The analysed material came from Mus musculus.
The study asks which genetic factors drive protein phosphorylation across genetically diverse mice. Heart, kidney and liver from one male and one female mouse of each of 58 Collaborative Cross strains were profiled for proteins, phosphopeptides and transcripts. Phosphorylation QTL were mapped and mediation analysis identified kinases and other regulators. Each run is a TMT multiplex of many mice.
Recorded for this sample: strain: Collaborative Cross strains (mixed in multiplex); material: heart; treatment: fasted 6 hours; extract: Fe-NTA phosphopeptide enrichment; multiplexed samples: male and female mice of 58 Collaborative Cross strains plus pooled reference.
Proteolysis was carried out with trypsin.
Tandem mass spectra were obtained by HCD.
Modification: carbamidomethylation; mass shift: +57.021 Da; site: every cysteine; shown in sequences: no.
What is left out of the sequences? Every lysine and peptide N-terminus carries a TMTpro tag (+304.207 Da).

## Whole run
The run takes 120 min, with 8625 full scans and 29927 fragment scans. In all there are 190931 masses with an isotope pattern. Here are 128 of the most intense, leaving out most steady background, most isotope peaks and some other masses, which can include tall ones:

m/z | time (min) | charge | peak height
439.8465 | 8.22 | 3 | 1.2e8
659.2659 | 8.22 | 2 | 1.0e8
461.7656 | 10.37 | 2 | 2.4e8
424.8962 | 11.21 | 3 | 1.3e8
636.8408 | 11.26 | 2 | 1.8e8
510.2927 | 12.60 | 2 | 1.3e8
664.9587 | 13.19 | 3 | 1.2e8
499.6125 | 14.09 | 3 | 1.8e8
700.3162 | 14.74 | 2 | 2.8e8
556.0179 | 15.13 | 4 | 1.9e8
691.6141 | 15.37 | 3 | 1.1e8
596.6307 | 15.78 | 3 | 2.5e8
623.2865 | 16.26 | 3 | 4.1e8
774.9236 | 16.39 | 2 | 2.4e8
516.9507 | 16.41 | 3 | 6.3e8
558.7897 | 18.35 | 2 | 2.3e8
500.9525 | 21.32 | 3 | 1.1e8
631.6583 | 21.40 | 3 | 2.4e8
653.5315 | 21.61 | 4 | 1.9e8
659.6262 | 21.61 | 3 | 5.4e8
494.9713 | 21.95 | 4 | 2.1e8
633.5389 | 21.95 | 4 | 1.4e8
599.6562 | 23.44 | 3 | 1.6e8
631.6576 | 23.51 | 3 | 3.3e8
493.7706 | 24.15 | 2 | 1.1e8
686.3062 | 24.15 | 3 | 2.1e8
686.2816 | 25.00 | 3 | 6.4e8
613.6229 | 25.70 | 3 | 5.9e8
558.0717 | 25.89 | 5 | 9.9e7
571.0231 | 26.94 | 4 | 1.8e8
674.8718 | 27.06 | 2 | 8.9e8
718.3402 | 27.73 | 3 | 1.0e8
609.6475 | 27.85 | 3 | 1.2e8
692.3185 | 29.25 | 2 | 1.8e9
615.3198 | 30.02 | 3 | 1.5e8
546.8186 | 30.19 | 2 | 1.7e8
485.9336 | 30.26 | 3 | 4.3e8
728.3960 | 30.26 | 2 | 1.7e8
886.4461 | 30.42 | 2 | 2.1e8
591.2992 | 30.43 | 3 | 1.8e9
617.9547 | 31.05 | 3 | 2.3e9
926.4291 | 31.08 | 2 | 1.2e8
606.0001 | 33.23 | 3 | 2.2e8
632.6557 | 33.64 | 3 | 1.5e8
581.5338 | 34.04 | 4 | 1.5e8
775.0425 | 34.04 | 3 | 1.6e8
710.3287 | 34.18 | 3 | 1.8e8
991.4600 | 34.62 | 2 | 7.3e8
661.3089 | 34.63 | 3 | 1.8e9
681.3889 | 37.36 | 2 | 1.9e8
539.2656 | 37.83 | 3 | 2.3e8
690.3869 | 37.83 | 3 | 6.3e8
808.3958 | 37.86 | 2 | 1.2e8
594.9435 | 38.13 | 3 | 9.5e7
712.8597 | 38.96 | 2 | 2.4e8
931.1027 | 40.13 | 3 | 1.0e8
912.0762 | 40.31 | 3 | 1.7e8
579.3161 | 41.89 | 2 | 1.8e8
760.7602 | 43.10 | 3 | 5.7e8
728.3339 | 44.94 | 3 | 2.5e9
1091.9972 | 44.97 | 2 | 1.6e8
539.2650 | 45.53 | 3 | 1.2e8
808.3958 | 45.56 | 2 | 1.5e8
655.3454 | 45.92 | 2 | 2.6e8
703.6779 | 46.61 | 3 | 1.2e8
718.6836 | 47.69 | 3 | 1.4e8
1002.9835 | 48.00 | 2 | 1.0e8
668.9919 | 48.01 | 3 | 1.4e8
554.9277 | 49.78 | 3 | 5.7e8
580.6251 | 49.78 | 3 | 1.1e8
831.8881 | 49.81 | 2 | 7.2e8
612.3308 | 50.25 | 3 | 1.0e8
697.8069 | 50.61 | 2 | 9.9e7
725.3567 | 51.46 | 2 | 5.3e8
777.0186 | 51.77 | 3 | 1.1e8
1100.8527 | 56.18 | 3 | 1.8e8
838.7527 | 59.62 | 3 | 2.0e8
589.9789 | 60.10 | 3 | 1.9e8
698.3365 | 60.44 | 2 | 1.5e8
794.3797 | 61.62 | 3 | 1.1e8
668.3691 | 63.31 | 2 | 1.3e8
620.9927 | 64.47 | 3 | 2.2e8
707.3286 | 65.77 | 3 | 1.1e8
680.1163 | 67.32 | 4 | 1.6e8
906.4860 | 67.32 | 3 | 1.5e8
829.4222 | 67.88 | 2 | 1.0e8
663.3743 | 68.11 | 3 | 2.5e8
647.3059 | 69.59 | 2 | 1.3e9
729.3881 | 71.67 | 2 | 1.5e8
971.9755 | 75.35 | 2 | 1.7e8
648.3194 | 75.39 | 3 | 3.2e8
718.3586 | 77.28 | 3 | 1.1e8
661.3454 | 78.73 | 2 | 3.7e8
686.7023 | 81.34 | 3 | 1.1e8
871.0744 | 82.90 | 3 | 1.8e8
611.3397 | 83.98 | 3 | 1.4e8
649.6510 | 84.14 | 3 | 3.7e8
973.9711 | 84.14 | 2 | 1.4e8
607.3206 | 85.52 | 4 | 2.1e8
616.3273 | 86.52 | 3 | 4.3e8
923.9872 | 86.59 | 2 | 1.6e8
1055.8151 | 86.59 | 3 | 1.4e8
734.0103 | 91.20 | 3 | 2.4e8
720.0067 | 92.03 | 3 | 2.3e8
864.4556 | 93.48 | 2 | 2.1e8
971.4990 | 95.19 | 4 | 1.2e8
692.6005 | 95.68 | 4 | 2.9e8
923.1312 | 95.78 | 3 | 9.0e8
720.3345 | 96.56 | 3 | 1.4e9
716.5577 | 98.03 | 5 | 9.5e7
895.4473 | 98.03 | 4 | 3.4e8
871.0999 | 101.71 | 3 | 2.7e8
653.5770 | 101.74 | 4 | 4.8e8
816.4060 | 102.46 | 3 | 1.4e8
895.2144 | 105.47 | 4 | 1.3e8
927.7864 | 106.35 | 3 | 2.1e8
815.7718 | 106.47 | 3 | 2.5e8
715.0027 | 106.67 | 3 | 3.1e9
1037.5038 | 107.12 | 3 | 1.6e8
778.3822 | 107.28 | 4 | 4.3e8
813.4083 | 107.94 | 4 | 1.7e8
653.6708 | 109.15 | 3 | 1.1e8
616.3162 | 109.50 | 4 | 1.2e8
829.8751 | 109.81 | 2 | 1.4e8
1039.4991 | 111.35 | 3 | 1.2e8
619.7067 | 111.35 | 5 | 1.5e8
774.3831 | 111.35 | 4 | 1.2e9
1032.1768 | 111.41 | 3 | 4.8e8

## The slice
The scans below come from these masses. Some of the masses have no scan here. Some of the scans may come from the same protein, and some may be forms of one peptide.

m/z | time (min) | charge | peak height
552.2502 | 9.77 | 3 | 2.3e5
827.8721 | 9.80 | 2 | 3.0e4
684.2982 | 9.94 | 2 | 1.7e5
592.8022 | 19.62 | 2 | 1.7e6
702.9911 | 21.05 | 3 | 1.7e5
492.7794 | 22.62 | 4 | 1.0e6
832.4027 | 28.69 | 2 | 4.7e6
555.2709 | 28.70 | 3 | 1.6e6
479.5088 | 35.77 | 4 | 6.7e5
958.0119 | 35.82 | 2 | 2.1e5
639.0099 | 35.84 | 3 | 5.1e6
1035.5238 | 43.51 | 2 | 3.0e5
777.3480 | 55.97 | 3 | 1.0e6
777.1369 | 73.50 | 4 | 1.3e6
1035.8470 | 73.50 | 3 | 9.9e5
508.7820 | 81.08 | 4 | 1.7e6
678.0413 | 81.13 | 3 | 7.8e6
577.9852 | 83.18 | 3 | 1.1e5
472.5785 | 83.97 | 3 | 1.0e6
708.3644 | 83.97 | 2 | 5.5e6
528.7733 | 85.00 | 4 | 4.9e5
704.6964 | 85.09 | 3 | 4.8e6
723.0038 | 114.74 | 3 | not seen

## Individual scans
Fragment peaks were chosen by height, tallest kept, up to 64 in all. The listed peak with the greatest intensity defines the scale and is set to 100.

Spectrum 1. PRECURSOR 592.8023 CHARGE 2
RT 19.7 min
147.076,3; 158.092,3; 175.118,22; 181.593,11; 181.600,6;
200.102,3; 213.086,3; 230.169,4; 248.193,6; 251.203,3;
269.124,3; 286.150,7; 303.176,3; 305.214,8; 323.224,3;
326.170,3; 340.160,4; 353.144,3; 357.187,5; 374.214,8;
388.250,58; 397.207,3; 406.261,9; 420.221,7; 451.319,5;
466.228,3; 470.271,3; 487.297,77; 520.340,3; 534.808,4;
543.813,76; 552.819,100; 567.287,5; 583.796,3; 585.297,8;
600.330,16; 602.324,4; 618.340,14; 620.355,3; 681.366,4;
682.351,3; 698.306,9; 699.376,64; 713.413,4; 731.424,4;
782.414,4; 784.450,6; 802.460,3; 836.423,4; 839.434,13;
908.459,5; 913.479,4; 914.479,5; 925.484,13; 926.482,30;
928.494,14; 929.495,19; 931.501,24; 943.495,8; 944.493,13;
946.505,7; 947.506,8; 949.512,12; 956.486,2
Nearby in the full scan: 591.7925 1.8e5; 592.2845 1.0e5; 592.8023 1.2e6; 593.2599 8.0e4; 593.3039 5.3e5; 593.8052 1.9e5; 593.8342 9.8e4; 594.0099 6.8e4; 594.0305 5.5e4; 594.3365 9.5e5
Peak identities: {"158.092": "y1-NH3", "175.118": "y1", "200.102": "internal-AQ", "213.086": "internal-PD", "286.150": "y2-NH3", "303.176": "y2", "305.214": "intact tag", "326.170": "internal-PDI", "357.187": "y3-NH3", "374.214": "y3", "397.207": "internal-PDIA", "470.271": "y4-NH3", "487.297": "y4", "543.813": "parent-H3PO4^2", "583.796": "parent-H2O^2", "585.297": "y5-NH3", "600.330": "b3-H3PO4", "602.324": "y5", "681.366": "y6-H2O", "682.351": "y6-NH3", "698.306": "b3", "699.376": "y6", "713.413": "b4-H3PO4", "784.450": "b5-H3PO4"}
Rank 1: T[+79.9663]PDIAQR 99%

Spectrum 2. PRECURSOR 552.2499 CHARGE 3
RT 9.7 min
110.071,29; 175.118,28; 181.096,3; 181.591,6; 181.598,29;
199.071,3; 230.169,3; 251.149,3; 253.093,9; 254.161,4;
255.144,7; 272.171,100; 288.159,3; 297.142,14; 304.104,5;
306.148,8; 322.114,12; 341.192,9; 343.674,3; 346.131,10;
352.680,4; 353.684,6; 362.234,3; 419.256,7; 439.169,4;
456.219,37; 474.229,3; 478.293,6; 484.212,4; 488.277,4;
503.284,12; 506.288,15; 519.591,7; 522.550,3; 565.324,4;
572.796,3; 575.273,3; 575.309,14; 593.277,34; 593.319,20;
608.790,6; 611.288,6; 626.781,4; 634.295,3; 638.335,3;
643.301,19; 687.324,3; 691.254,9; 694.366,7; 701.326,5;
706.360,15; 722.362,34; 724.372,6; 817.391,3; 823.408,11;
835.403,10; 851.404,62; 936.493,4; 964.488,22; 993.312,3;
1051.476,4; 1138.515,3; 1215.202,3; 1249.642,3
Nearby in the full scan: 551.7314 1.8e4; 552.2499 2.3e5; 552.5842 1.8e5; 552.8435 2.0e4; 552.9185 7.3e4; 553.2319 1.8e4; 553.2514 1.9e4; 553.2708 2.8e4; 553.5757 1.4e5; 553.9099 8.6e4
Peak identities: {"110.071": "imm(H)", "175.118": "y1", "251.149": "internal-LH", "253.093": "internal-HD", "254.161": "y2-H2O", "255.144": "y2-NH3", "272.171": "y2", "297.142": "y5-H3PO4^2", "341.192": "y3-H3PO4", "346.131": "y5^2", "353.684": "y6-H3PO4^2", "362.234": "b1", "419.256": "b2", "439.169": "y3", "456.219": "y4-H3PO4", "478.293": "a3", "488.277": "b3-H2O", "506.288": "b3", "519.591": "parent-H3PO4^3", "565.324": "a4", "575.309": "b4-H2O", "593.277": "y5-H3PO4", "593.319": "b4", "608.790": "b9^2", "643.301": "b10-H3PO4^2", "691.254": "y5", "694.366": "a5", "706.360": "y6-H3PO4", "722.362": "b5", "823.408": "a6", "835.403": "y7-H3PO4", "851.404": "b6", "936.493": "a7", "964.488": "b7", "1051.476": "y9-H3PO4", "1138.515": "y10-H3PO4"}
Rank 1: GGSSEELHDS[+79.9663]PR 99%

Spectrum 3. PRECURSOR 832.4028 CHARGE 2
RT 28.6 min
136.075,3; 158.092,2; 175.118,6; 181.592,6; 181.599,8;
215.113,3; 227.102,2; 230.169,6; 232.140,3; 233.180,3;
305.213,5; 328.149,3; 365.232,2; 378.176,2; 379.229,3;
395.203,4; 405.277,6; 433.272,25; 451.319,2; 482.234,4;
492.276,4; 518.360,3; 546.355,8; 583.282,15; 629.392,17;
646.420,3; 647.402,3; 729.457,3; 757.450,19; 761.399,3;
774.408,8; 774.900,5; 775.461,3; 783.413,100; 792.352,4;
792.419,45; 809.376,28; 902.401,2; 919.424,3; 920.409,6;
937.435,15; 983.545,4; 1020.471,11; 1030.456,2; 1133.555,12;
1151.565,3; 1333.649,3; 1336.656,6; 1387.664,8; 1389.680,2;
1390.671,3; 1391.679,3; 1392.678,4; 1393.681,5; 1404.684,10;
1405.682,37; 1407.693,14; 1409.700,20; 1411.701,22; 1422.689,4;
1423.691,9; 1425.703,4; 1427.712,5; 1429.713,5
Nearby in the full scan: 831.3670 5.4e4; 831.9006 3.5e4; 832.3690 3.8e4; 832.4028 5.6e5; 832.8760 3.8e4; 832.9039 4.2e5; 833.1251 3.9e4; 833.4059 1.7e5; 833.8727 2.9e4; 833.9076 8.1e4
Peak identities: {"136.075": "imm(Y)", "158.092": "y1-NH3", "175.118": "y1", "215.113": "y2-NH3", "227.102": "internal-PE", "232.140": "y2", "305.213": "intact tag", "328.149": "internal-PET", "378.176": "y3-NH3", "395.203": "y3", "405.277": "a1", "433.272": "b1", "482.234": "y4", "518.360": "a2", "546.355": "b2", "583.282": "y5", "629.392": "b3-H3PO4", "757.450": "b4-H3PO4", "783.413": "parent-H3PO4^2", "792.352": "y7-NH3", "809.376": "y7", "919.424": "y8-H2O", "920.409": "y8-NH3", "937.435": "y8", "983.545": "b6-H3PO4", "1020.471": "y9-H3PO4", "1133.555": "y10-H3PO4"}
Rank 1: QLT[+79.9663]QPETSYGR 99%

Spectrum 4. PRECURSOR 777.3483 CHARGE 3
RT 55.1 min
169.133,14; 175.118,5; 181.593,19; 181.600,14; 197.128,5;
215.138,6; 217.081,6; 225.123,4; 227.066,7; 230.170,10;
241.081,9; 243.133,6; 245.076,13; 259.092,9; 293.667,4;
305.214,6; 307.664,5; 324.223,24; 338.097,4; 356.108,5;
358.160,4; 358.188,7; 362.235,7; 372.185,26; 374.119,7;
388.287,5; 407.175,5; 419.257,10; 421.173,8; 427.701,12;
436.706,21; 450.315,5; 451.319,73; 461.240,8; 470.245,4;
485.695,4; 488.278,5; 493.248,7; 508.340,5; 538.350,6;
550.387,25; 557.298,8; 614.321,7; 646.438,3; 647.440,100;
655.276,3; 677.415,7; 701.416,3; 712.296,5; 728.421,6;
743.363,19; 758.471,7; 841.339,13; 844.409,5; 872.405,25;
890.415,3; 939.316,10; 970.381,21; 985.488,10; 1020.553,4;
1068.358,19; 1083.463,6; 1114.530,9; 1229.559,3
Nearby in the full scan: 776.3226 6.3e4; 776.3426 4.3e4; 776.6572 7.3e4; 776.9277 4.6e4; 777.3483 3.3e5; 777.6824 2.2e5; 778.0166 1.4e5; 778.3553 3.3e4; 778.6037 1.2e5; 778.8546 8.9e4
Peak identities: {"169.133": "internal-PV-CO", "197.128": "internal-PV", "215.138": "internal-EL-CO", "217.081": "internal-ED-CO", "225.123": "internal-EL-H2O", "227.066": "internal-ED-H2O", "241.081": "internal-EE-H2O", "243.133": "internal-EL", "245.076": "internal-ED", "259.092": "internal-EE", "305.214": "intact tag", "324.223": "y3^2", "356.108": "internal-EDE-H2O", "358.160": "internal-LED", "362.235": "b1", "374.119": "internal-EDE", "419.257": "b2", "451.319": "y1", "488.278": "b3-H3PO4", "550.387": "y2", "647.440": "y3", "655.276": "b4-H3PO4", "712.296": "b5-H3PO4", "758.471": "y4-H2O", "841.339": "b6-H3PO4", "939.316": "b6", "970.381": "b7-H3PO4", "1020.553": "y6", "1068.358": "b7", "1083.463": "b8-H3PO4"}
Rank 1: GGS[+79.9663]S[+79.9663]GEELEDEEPVK 99%

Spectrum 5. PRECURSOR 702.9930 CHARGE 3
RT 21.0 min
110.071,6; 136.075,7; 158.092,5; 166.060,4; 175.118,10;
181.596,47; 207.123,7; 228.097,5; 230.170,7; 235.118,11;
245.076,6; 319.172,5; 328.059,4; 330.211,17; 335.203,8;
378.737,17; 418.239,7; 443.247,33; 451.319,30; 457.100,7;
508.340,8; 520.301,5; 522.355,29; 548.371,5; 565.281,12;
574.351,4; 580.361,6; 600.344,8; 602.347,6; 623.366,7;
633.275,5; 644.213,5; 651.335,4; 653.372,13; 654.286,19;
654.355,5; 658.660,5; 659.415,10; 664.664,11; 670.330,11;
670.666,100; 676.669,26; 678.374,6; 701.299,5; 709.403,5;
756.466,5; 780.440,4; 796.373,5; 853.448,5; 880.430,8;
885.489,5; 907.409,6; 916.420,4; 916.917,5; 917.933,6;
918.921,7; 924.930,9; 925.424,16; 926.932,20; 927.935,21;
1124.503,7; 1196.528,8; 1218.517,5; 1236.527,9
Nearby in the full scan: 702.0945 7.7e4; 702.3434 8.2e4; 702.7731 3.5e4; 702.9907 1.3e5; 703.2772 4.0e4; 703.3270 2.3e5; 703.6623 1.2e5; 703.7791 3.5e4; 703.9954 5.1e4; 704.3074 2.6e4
Peak identities: {"158.092": "y1-NH3", "175.118": "y1", "319.172": "y3", "418.239": "y4", "443.247": "y8-H3PO4^2", "520.301": "b2", "565.281": "y10-H3PO4^2", "600.344": "y6-H3PO4", "670.330": "parent-H3PO4^3", "678.374": "b4", "796.373": "b12-H3PO4^2", "880.430": "b6", "885.489": "y8-H3PO4", "917.933": "b15-H3PO4^2", "1124.503": "b8"}
Rank 1: NTSASDEDERLS[+79.9663]VGSR 90%

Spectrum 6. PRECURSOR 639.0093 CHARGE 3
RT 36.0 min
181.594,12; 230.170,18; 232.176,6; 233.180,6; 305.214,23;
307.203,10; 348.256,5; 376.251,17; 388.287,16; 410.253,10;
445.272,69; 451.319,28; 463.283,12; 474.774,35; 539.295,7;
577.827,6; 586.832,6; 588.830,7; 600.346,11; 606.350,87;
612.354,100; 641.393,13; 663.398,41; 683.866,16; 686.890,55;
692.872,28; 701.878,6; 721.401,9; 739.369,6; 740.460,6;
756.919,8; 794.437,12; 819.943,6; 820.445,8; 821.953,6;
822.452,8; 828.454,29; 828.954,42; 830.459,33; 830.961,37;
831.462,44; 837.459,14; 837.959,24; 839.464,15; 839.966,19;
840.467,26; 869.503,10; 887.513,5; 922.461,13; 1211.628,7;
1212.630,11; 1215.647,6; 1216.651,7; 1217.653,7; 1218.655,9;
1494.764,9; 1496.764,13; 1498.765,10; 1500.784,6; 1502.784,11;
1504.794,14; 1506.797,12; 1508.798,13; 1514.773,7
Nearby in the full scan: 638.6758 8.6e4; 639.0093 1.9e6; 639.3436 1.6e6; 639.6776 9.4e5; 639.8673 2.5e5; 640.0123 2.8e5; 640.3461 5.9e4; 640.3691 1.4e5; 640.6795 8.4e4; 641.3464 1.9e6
Peak identities: {"305.214": "intact tag", "348.256": "a1", "376.251": "b1", "410.253": "y4^2", "445.272": "b2-H3PO4", "451.319": "y1", "474.774": "y5^2", "539.295": "y6^2", "577.827": "b8-H3PO4^2", "588.830": "y7^2", "606.350": "parent-H3PO4^3", "641.393": "b4-H3PO4", "663.398": "y3", "683.866": "b10-H3PO4^2", "686.890": "y9^2", "721.401": "y10-H3PO4^2", "739.369": "b4", "740.460": "b5-H3PO4", "869.503": "b6-H3PO4"}
Rank 1: AS[+79.9663]PVVEERPDK 99%

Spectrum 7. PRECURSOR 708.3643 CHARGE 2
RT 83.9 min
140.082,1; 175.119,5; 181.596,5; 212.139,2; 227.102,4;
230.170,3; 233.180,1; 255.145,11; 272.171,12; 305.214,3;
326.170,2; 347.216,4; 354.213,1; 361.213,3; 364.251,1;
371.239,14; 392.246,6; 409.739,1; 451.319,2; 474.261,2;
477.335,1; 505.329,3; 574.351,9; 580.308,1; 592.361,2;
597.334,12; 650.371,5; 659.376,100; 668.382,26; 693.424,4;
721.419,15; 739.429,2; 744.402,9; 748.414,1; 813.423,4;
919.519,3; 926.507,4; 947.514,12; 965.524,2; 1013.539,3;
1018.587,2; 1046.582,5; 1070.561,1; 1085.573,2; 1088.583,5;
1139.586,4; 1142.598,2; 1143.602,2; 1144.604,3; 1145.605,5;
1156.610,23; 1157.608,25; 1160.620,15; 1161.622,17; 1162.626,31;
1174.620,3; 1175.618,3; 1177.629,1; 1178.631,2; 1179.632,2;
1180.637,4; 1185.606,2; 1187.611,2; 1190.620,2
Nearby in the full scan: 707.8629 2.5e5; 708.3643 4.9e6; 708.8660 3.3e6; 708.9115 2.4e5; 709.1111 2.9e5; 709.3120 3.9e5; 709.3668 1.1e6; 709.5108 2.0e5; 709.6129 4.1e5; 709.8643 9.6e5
Peak identities: {"175.119": "y1", "227.102": "internal-PE", "255.145": "y2-NH3", "272.171": "y2", "305.214": "intact tag", "326.170": "internal-PEV", "354.213": "y3-NH3", "364.251": "a1", "371.239": "y3", "392.246": "b1", "477.335": "a2", "505.329": "b2", "574.351": "b3-H3PO4", "580.308": "y5-NH3", "597.334": "y5", "659.376": "parent-H3PO4^2", "721.419": "b4-H3PO4", "744.402": "y6", "813.423": "y7-H3PO4", "926.507": "y8-H3PO4", "947.514": "b6-H3PO4", "1046.582": "b7-H3PO4"}
Rank 1: SIS[+79.9663]FPEVPR 99%

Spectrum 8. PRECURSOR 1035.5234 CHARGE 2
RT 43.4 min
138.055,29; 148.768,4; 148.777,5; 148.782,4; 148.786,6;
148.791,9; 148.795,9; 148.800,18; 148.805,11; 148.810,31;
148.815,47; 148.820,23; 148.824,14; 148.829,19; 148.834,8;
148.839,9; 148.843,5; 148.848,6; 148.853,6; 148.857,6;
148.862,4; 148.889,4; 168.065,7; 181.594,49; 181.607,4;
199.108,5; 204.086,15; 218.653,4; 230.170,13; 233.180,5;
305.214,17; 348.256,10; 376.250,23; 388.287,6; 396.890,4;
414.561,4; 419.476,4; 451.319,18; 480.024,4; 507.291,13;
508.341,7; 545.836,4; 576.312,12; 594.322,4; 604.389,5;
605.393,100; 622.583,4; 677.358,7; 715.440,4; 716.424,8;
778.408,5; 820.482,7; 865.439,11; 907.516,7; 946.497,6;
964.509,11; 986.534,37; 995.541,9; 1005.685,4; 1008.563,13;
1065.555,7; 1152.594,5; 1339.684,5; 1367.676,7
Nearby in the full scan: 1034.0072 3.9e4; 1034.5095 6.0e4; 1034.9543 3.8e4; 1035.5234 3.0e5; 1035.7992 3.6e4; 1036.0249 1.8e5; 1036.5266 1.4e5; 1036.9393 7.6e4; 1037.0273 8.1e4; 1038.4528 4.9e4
Peak identities: {"305.214": "intact tag", "348.256": "a1", "376.250": "b1", "451.319": "y1", "507.291": "b2", "508.341": "y2", "576.312": "b3-H2O", "594.322": "b3", "605.393": "y3", "677.358": "b4-H3PO4", "715.440": "y4-H2O", "716.424": "y4-NH3", "778.408": "b5-H3PO4", "820.482": "y5", "865.439": "b6-H3PO4", "907.516": "y6", "964.509": "b7-H3PO4", "986.534": "parent-H3PO4^2", "1008.563": "y7", "1065.555": "b8-H3PO4", "1152.594": "b9-H3PO4", "1367.676": "b11-H3PO4"}
Rank 1: AMST[+79.9663]TSVTSSQPGK 45%; alternatively AMSTTS[+79.9663]VTSSQPGK 25%; alternatively AMSTT[+79.9663]SVTSSQPGK 20%; alternatively AMS[+79.9663]TTSVTSSQPGK 10%
The doubt is over which residue is modified.

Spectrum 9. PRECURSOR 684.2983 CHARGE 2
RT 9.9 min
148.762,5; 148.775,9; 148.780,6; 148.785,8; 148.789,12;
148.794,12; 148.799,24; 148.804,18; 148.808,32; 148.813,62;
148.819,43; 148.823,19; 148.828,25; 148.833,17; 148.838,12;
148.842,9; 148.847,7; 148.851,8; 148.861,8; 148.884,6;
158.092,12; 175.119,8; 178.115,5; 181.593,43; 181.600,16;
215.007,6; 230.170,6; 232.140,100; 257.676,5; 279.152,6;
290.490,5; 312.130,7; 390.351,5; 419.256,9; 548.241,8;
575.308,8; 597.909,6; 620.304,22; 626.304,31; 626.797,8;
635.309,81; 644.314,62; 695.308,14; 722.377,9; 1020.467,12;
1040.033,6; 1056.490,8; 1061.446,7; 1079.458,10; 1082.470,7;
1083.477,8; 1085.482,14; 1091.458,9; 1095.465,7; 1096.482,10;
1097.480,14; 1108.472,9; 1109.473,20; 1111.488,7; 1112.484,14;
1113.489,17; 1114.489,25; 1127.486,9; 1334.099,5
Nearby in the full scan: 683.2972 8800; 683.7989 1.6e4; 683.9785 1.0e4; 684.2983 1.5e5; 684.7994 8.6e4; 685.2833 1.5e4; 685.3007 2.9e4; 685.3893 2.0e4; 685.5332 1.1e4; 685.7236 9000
Peak identities: {"158.092": "y1-NH3", "175.119": "y1", "232.140": "y2", "419.256": "b1", "548.241": "y6", "575.308": "b3-H3PO4", "635.309": "parent-H3PO4^2", "695.308": "y7", "722.377": "b4-H3PO4"}
Rank 1: NSS[+79.9663]FSGGDGR 75%; alternatively NS[+79.9663]SFSGGDGR 25%
The doubt is over which residue is modified.

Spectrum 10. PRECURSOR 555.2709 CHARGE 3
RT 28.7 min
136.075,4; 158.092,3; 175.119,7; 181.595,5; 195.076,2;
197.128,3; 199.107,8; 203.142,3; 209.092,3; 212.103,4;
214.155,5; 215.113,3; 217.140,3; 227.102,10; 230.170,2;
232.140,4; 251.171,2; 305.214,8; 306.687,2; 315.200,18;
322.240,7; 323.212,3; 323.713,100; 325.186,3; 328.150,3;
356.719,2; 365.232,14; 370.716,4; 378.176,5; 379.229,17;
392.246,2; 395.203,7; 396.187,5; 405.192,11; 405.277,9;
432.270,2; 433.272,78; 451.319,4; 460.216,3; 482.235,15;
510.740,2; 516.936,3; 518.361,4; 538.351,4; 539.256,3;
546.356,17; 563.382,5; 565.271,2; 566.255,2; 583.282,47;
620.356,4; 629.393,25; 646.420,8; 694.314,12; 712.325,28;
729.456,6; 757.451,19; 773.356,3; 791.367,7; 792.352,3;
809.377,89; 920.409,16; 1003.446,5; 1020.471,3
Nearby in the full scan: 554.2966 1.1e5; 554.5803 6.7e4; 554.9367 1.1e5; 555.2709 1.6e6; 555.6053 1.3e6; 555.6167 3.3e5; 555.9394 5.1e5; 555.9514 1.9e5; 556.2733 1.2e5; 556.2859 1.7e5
The same neutral mass as scan 3, at another charge and at about the same time. Recurring here: scan 3's b1, b2, y1, y2, y3, y4, y5 and y7.
Peak identities: {"136.075": "imm(Y)", "158.092": "y1-NH3", "175.119": "y1", "199.107": "internal-PE-CO", "209.092": "internal-PE-H2O", "215.113": "y2-NH3", "227.102": "internal-PE", "232.140": "y2", "305.214": "intact tag", "328.150": "internal-PET", "378.176": "y3-NH3", "395.203": "y3", "396.187": "y7-H2O^2", "405.192": "y7^2", "405.277": "a1", "433.272": "b1", "460.216": "y8-H2O^2", "482.235": "y4", "510.740": "y9-H3PO4^2", "518.361": "a2", "546.356": "b2", "565.271": "y5-H2O", "566.255": "y5-NH3", "583.282": "y5", "629.393": "b3-H3PO4", "694.314": "y6-H2O", "712.325": "y6", "757.451": "b4-H3PO4", "791.367": "y7-H2O", "792.352": "y7-NH3", "809.377": "y7", "920.409": "y8-NH3", "1020.471": "y9-H3PO4"}
Rank 1: QLT[+79.9663]QPETSYGR 99%

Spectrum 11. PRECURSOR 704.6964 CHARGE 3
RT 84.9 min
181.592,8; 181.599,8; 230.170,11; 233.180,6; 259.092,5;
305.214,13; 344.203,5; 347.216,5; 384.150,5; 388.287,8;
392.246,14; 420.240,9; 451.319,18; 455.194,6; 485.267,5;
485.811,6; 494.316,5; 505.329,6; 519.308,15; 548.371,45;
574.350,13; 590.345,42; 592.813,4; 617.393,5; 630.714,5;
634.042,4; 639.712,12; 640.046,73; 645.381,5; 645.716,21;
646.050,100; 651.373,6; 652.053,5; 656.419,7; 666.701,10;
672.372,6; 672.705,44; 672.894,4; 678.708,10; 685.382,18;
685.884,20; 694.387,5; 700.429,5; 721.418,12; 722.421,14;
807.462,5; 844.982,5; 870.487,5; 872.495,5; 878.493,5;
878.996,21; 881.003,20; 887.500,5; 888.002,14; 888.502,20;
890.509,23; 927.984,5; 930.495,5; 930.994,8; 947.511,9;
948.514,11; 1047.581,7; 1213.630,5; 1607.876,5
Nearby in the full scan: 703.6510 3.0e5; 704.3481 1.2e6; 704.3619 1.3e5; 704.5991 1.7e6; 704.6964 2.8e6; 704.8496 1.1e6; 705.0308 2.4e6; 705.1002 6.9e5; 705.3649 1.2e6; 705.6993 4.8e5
Peak identities: {"305.214": "intact tag", "392.246": "b1", "451.319": "y1", "505.329": "b2", "548.371": "y2", "574.350": "b3-H3PO4", "617.393": "y3-H3PO4", "721.418": "b4-H3PO4", "947.511": "b6-H3PO4", "948.514": "b6-H3PO4+i"}
Rank 1: SIS[+79.9663]FPEVPRS[+79.9663]PK 90%

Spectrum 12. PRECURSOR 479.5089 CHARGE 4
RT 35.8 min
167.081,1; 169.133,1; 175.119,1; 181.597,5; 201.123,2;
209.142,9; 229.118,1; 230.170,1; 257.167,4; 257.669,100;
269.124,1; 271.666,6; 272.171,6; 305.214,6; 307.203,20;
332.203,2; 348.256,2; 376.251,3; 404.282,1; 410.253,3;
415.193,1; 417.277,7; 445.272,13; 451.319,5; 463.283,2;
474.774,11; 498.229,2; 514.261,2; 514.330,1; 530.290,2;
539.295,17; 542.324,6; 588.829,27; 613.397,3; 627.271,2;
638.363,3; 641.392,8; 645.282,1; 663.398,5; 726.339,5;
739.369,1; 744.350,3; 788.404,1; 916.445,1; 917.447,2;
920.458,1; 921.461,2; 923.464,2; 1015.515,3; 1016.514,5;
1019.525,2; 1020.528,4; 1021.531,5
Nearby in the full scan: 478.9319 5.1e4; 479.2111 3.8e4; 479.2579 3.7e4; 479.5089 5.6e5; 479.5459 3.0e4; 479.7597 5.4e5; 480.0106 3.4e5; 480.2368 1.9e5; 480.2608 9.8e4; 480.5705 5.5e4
Same neutral mass as scan 6, in a different charge state and at about the same time. Recurring here: scan 6's b1, b4, y1, y3, y4^2, y5^2, y6^2 and y7^2.
Peak identities: {"305.214": "intact tag", "332.203": "y3^2", "348.256": "a1", "376.251": "b1", "410.253": "y4^2", "415.193": "internal-EER", "445.272": "b2-H3PO4", "451.319": "y1", "474.774": "y5^2", "498.229": "internal-ERPD", "514.261": "internal-VEER", "530.290": "y6-H2O^2", "539.295": "y6^2", "542.324": "b3-H3PO4", "588.829": "y7^2", "638.363": "y8^2", "641.392": "b4-H3PO4", "663.398": "y3", "739.369": "b4"}
Rank 1: AS[+79.9663]PVVEERPDK 99%

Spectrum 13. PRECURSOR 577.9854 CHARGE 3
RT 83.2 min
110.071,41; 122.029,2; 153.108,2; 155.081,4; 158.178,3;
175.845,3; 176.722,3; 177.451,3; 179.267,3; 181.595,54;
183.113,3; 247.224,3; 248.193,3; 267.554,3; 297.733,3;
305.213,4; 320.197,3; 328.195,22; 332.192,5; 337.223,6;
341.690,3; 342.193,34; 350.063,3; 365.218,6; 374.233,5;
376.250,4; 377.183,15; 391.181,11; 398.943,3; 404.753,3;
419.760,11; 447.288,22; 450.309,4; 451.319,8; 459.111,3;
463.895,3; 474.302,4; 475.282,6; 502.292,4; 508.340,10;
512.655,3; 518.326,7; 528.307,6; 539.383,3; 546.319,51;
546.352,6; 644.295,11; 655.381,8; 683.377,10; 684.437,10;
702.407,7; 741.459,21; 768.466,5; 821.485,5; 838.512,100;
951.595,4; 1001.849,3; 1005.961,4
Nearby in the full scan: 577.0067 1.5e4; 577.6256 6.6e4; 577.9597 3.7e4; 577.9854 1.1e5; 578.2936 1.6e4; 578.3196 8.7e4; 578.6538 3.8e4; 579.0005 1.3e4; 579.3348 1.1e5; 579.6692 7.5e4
Peak identities: {"110.071": "imm(H)", "155.081": "internal-PG", "305.213": "intact tag", "342.193": "b4-H3PO4^2", "365.218": "internal-LPGP", "391.181": "b4^2", "419.760": "y8^2", "474.302": "y4", "475.282": "b2-H3PO4", "546.319": "b3-H3PO4", "644.295": "b3", "683.377": "b4-H3PO4", "684.437": "y6", "741.459": "y7", "821.485": "y8-NH3", "838.512": "y8", "951.595": "y9"}
Rank 1: S[+79.9663]TAHLPGPLLSVR 90%; alternatively ST[+79.9663]AHLPGPLLSVR 5%
The doubt is over which residue is modified.

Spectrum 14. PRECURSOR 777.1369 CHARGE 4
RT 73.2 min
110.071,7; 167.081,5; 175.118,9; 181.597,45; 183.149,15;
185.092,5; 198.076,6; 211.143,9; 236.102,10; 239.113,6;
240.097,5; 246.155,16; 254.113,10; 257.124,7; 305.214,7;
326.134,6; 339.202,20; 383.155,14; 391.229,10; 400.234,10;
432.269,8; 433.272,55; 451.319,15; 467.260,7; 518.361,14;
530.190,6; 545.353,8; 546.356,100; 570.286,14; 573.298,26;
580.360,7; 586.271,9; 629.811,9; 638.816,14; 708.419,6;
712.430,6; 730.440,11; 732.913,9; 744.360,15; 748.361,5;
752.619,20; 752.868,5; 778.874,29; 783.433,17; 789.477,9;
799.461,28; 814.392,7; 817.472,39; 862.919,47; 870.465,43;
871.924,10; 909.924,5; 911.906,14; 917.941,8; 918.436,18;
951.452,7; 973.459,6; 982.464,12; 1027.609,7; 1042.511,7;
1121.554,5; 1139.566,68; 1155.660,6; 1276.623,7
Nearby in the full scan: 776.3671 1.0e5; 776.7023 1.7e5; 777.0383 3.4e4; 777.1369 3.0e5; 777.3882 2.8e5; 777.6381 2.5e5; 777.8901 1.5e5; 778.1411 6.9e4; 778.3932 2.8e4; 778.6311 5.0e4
Peak identities: {"110.071": "imm(H)", "167.081": "internal-PS-H2O", "175.118": "y1", "183.149": "internal-IP-CO", "185.092": "internal-PS", "211.143": "internal-IP", "246.155": "y2", "257.124": "internal-QQ", "305.214": "intact tag", "339.202": "internal-PLQ", "433.272": "b1", "467.260": "internal-PLQQ", "518.361": "a2", "546.356": "b2", "570.286": "y11^2", "573.298": "y5", "629.811": "y12-H2O^2", "638.816": "y12^2", "712.430": "b4-H2O", "730.440": "b4", "744.360": "y14^2", "778.874": "y15-H3PO4^2", "783.433": "y7", "789.477": "a5", "799.461": "b5-H2O", "814.392": "y16-H3PO4^2", "817.472": "b5", "862.919": "y17-H3PO4^2", "870.465": "y8", "911.906": "y17^2", "1027.609": "b7", "1042.511": "y10", "1121.554": "y11-H2O", "1139.566": "y11", "1155.660": "b8", "1276.623": "y12"}
Rank 1: QIPSSPLQQPAS[+79.9663]PNHPGDSPLPTEAR 99%

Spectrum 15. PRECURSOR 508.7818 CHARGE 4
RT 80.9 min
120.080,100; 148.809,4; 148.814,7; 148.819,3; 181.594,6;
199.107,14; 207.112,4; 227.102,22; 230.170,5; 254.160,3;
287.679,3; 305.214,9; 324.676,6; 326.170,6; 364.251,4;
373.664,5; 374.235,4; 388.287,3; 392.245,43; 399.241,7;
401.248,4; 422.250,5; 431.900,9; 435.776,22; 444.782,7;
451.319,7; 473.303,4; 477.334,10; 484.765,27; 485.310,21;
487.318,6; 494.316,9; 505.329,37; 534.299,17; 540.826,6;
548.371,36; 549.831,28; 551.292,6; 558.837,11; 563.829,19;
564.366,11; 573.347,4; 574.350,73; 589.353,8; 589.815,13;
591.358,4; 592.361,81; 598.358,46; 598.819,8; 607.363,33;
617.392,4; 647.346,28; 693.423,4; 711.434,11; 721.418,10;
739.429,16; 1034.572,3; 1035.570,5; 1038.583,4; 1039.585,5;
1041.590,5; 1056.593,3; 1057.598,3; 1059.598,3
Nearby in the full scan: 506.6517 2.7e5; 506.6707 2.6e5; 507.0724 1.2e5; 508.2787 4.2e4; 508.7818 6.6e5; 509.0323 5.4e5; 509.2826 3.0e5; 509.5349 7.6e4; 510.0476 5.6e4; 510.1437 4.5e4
Relative to scan 11, the neutral mass is about 79.97 Da lighter. Recurring here: scan 11's b1, b2, y1 and y2.
Peak identities: {"120.080": "imm(F)", "199.107": "internal-PE-CO", "227.102": "internal-PE", "254.160": "internal-PR", "305.214": "intact tag", "326.170": "internal-PEV", "364.251": "a1", "392.245": "b1", "431.900": "y8^3", "435.776": "y5-H3PO4^2", "451.319": "y1", "477.334": "a2", "484.765": "y5^2", "485.310": "y6-H3PO4^2", "487.318": "b2-H2O", "505.329": "b2", "534.299": "y6^2", "548.371": "y2", "549.831": "y7-H3PO4^2", "564.366": "a3", "574.350": "b3-H2O", "589.815": "y7-H2O^2", "592.361": "b3", "598.358": "y8-H3PO4^2", "598.819": "y7^2", "617.392": "y3-H3PO4", "647.346": "y8^2", "711.434": "a4", "721.418": "b4-H2O", "739.429": "b4"}
Rank 1: SISFPEVPRS[+79.9663]PK 99%

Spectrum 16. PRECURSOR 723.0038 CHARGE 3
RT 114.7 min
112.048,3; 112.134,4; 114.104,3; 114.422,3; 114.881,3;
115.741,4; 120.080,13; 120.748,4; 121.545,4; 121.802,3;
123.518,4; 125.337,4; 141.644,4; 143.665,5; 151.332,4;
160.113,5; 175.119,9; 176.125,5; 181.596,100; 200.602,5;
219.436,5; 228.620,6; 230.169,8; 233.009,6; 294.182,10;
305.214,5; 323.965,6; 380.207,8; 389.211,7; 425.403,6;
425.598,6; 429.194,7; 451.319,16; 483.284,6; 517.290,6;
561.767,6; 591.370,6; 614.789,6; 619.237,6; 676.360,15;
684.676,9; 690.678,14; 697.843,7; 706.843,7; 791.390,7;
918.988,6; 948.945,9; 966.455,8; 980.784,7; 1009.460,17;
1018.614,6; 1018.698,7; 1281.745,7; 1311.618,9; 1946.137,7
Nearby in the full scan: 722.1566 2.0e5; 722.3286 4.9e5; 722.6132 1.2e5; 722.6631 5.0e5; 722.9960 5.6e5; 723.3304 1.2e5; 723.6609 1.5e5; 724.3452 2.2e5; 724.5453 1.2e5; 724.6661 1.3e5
Peak identities: {"175.119": "y1", "294.182": "b3-H3PO4^2", "305.214": "intact tag", "380.207": "b5-H3PO4^2", "429.194": "b5^2", "676.360": "y6", "791.390": "y7", "1009.460": "y9"}
Rank 1: RGS[+79.9663]GDTSISMDTEASIR 85%

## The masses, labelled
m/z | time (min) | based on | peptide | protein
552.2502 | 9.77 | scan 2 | GGSSEELHDS[+79.9663]PR | Hdgfl2
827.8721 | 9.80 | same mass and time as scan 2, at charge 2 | GGSSEELHDS[+79.9663]PR | Hdgfl2
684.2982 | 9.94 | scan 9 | NSS[+79.9663]FSGGDGR (site uncertain) | Lrrfip1
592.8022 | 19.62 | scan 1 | T[+79.9663]PDIAQR | Stk39
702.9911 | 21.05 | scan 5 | NTSASDEDERLS[+79.9663]VGSR | Lrrfip1
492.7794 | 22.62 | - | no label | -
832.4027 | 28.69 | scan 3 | QLT[+79.9663]QPETSYGR | Dbnl
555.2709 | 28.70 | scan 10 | QLT[+79.9663]QPETSYGR | Dbnl
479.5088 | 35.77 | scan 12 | AS[+79.9663]PVVEERPDK | Lrrfip1
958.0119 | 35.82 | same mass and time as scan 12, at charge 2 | AS[+79.9663]PVVEERPDK | Lrrfip1
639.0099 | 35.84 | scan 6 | AS[+79.9663]PVVEERPDK | Lrrfip1
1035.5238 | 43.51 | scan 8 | AMST[+79.9663]TSVTSSQPGK (site uncertain) | Dbnl
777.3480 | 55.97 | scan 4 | GGS[+79.9663]S[+79.9663]GEELEDEEPVK | Hdgfl2
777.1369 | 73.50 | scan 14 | QIPSSPLQQPAS[+79.9663]PNHPGDSPLPTEAR | Svil
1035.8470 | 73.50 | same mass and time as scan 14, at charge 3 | QIPSSPLQQPAS[+79.9663]PNHPGDSPLPTEAR | Svil
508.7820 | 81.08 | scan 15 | SISFPEVPRS[+79.9663]PK | Svil
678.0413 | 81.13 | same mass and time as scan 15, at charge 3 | SISFPEVPRS[+79.9663]PK | Svil
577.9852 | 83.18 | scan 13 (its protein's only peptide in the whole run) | S[+79.9663]TAHLPGPLLSVR (site uncertain) | Arhgef10l (rests on one peptide)
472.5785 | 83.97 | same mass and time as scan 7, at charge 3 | SIS[+79.9663]FPEVPR | Svil
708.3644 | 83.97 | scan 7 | SIS[+79.9663]FPEVPR | Svil
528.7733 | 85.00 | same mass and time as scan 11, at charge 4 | SIS[+79.9663]FPEVPRS[+79.9663]PK | Svil
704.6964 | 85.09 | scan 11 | SIS[+79.9663]FPEVPRS[+79.9663]PK | Svil
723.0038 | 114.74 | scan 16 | RGS[+79.9663]GDTSISMDTEASIR | Lrrfip1

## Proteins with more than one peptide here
- Scans 2 and 4: 2 peptides of Hepatoma-derived growth factor-related protein 2 (Hdgfl2, Q3UMU9). These scans cover residues 364-378 and 626-637 of its 669 residues.
- Scans 3, 8 and 10: 2 peptides of Drebrin-like protein (Dbnl, Q62418). These scans cover residues 275-288 and 297-307 of its 436 residues.
- Scans 5, 6, 9, 12 and 16: 4 peptides of Lrrfip1 protein (Lrrfip1, A6H5U5). These scans cover residues 86-101, 139-148, 231-241 and 269-285 of its 663 residues.
- Scans 7, 11, 14 and 15: 3 peptides of Supervillin (Svil, Q8K4L3). These scans cover residues 218-255 of its 2170 residues.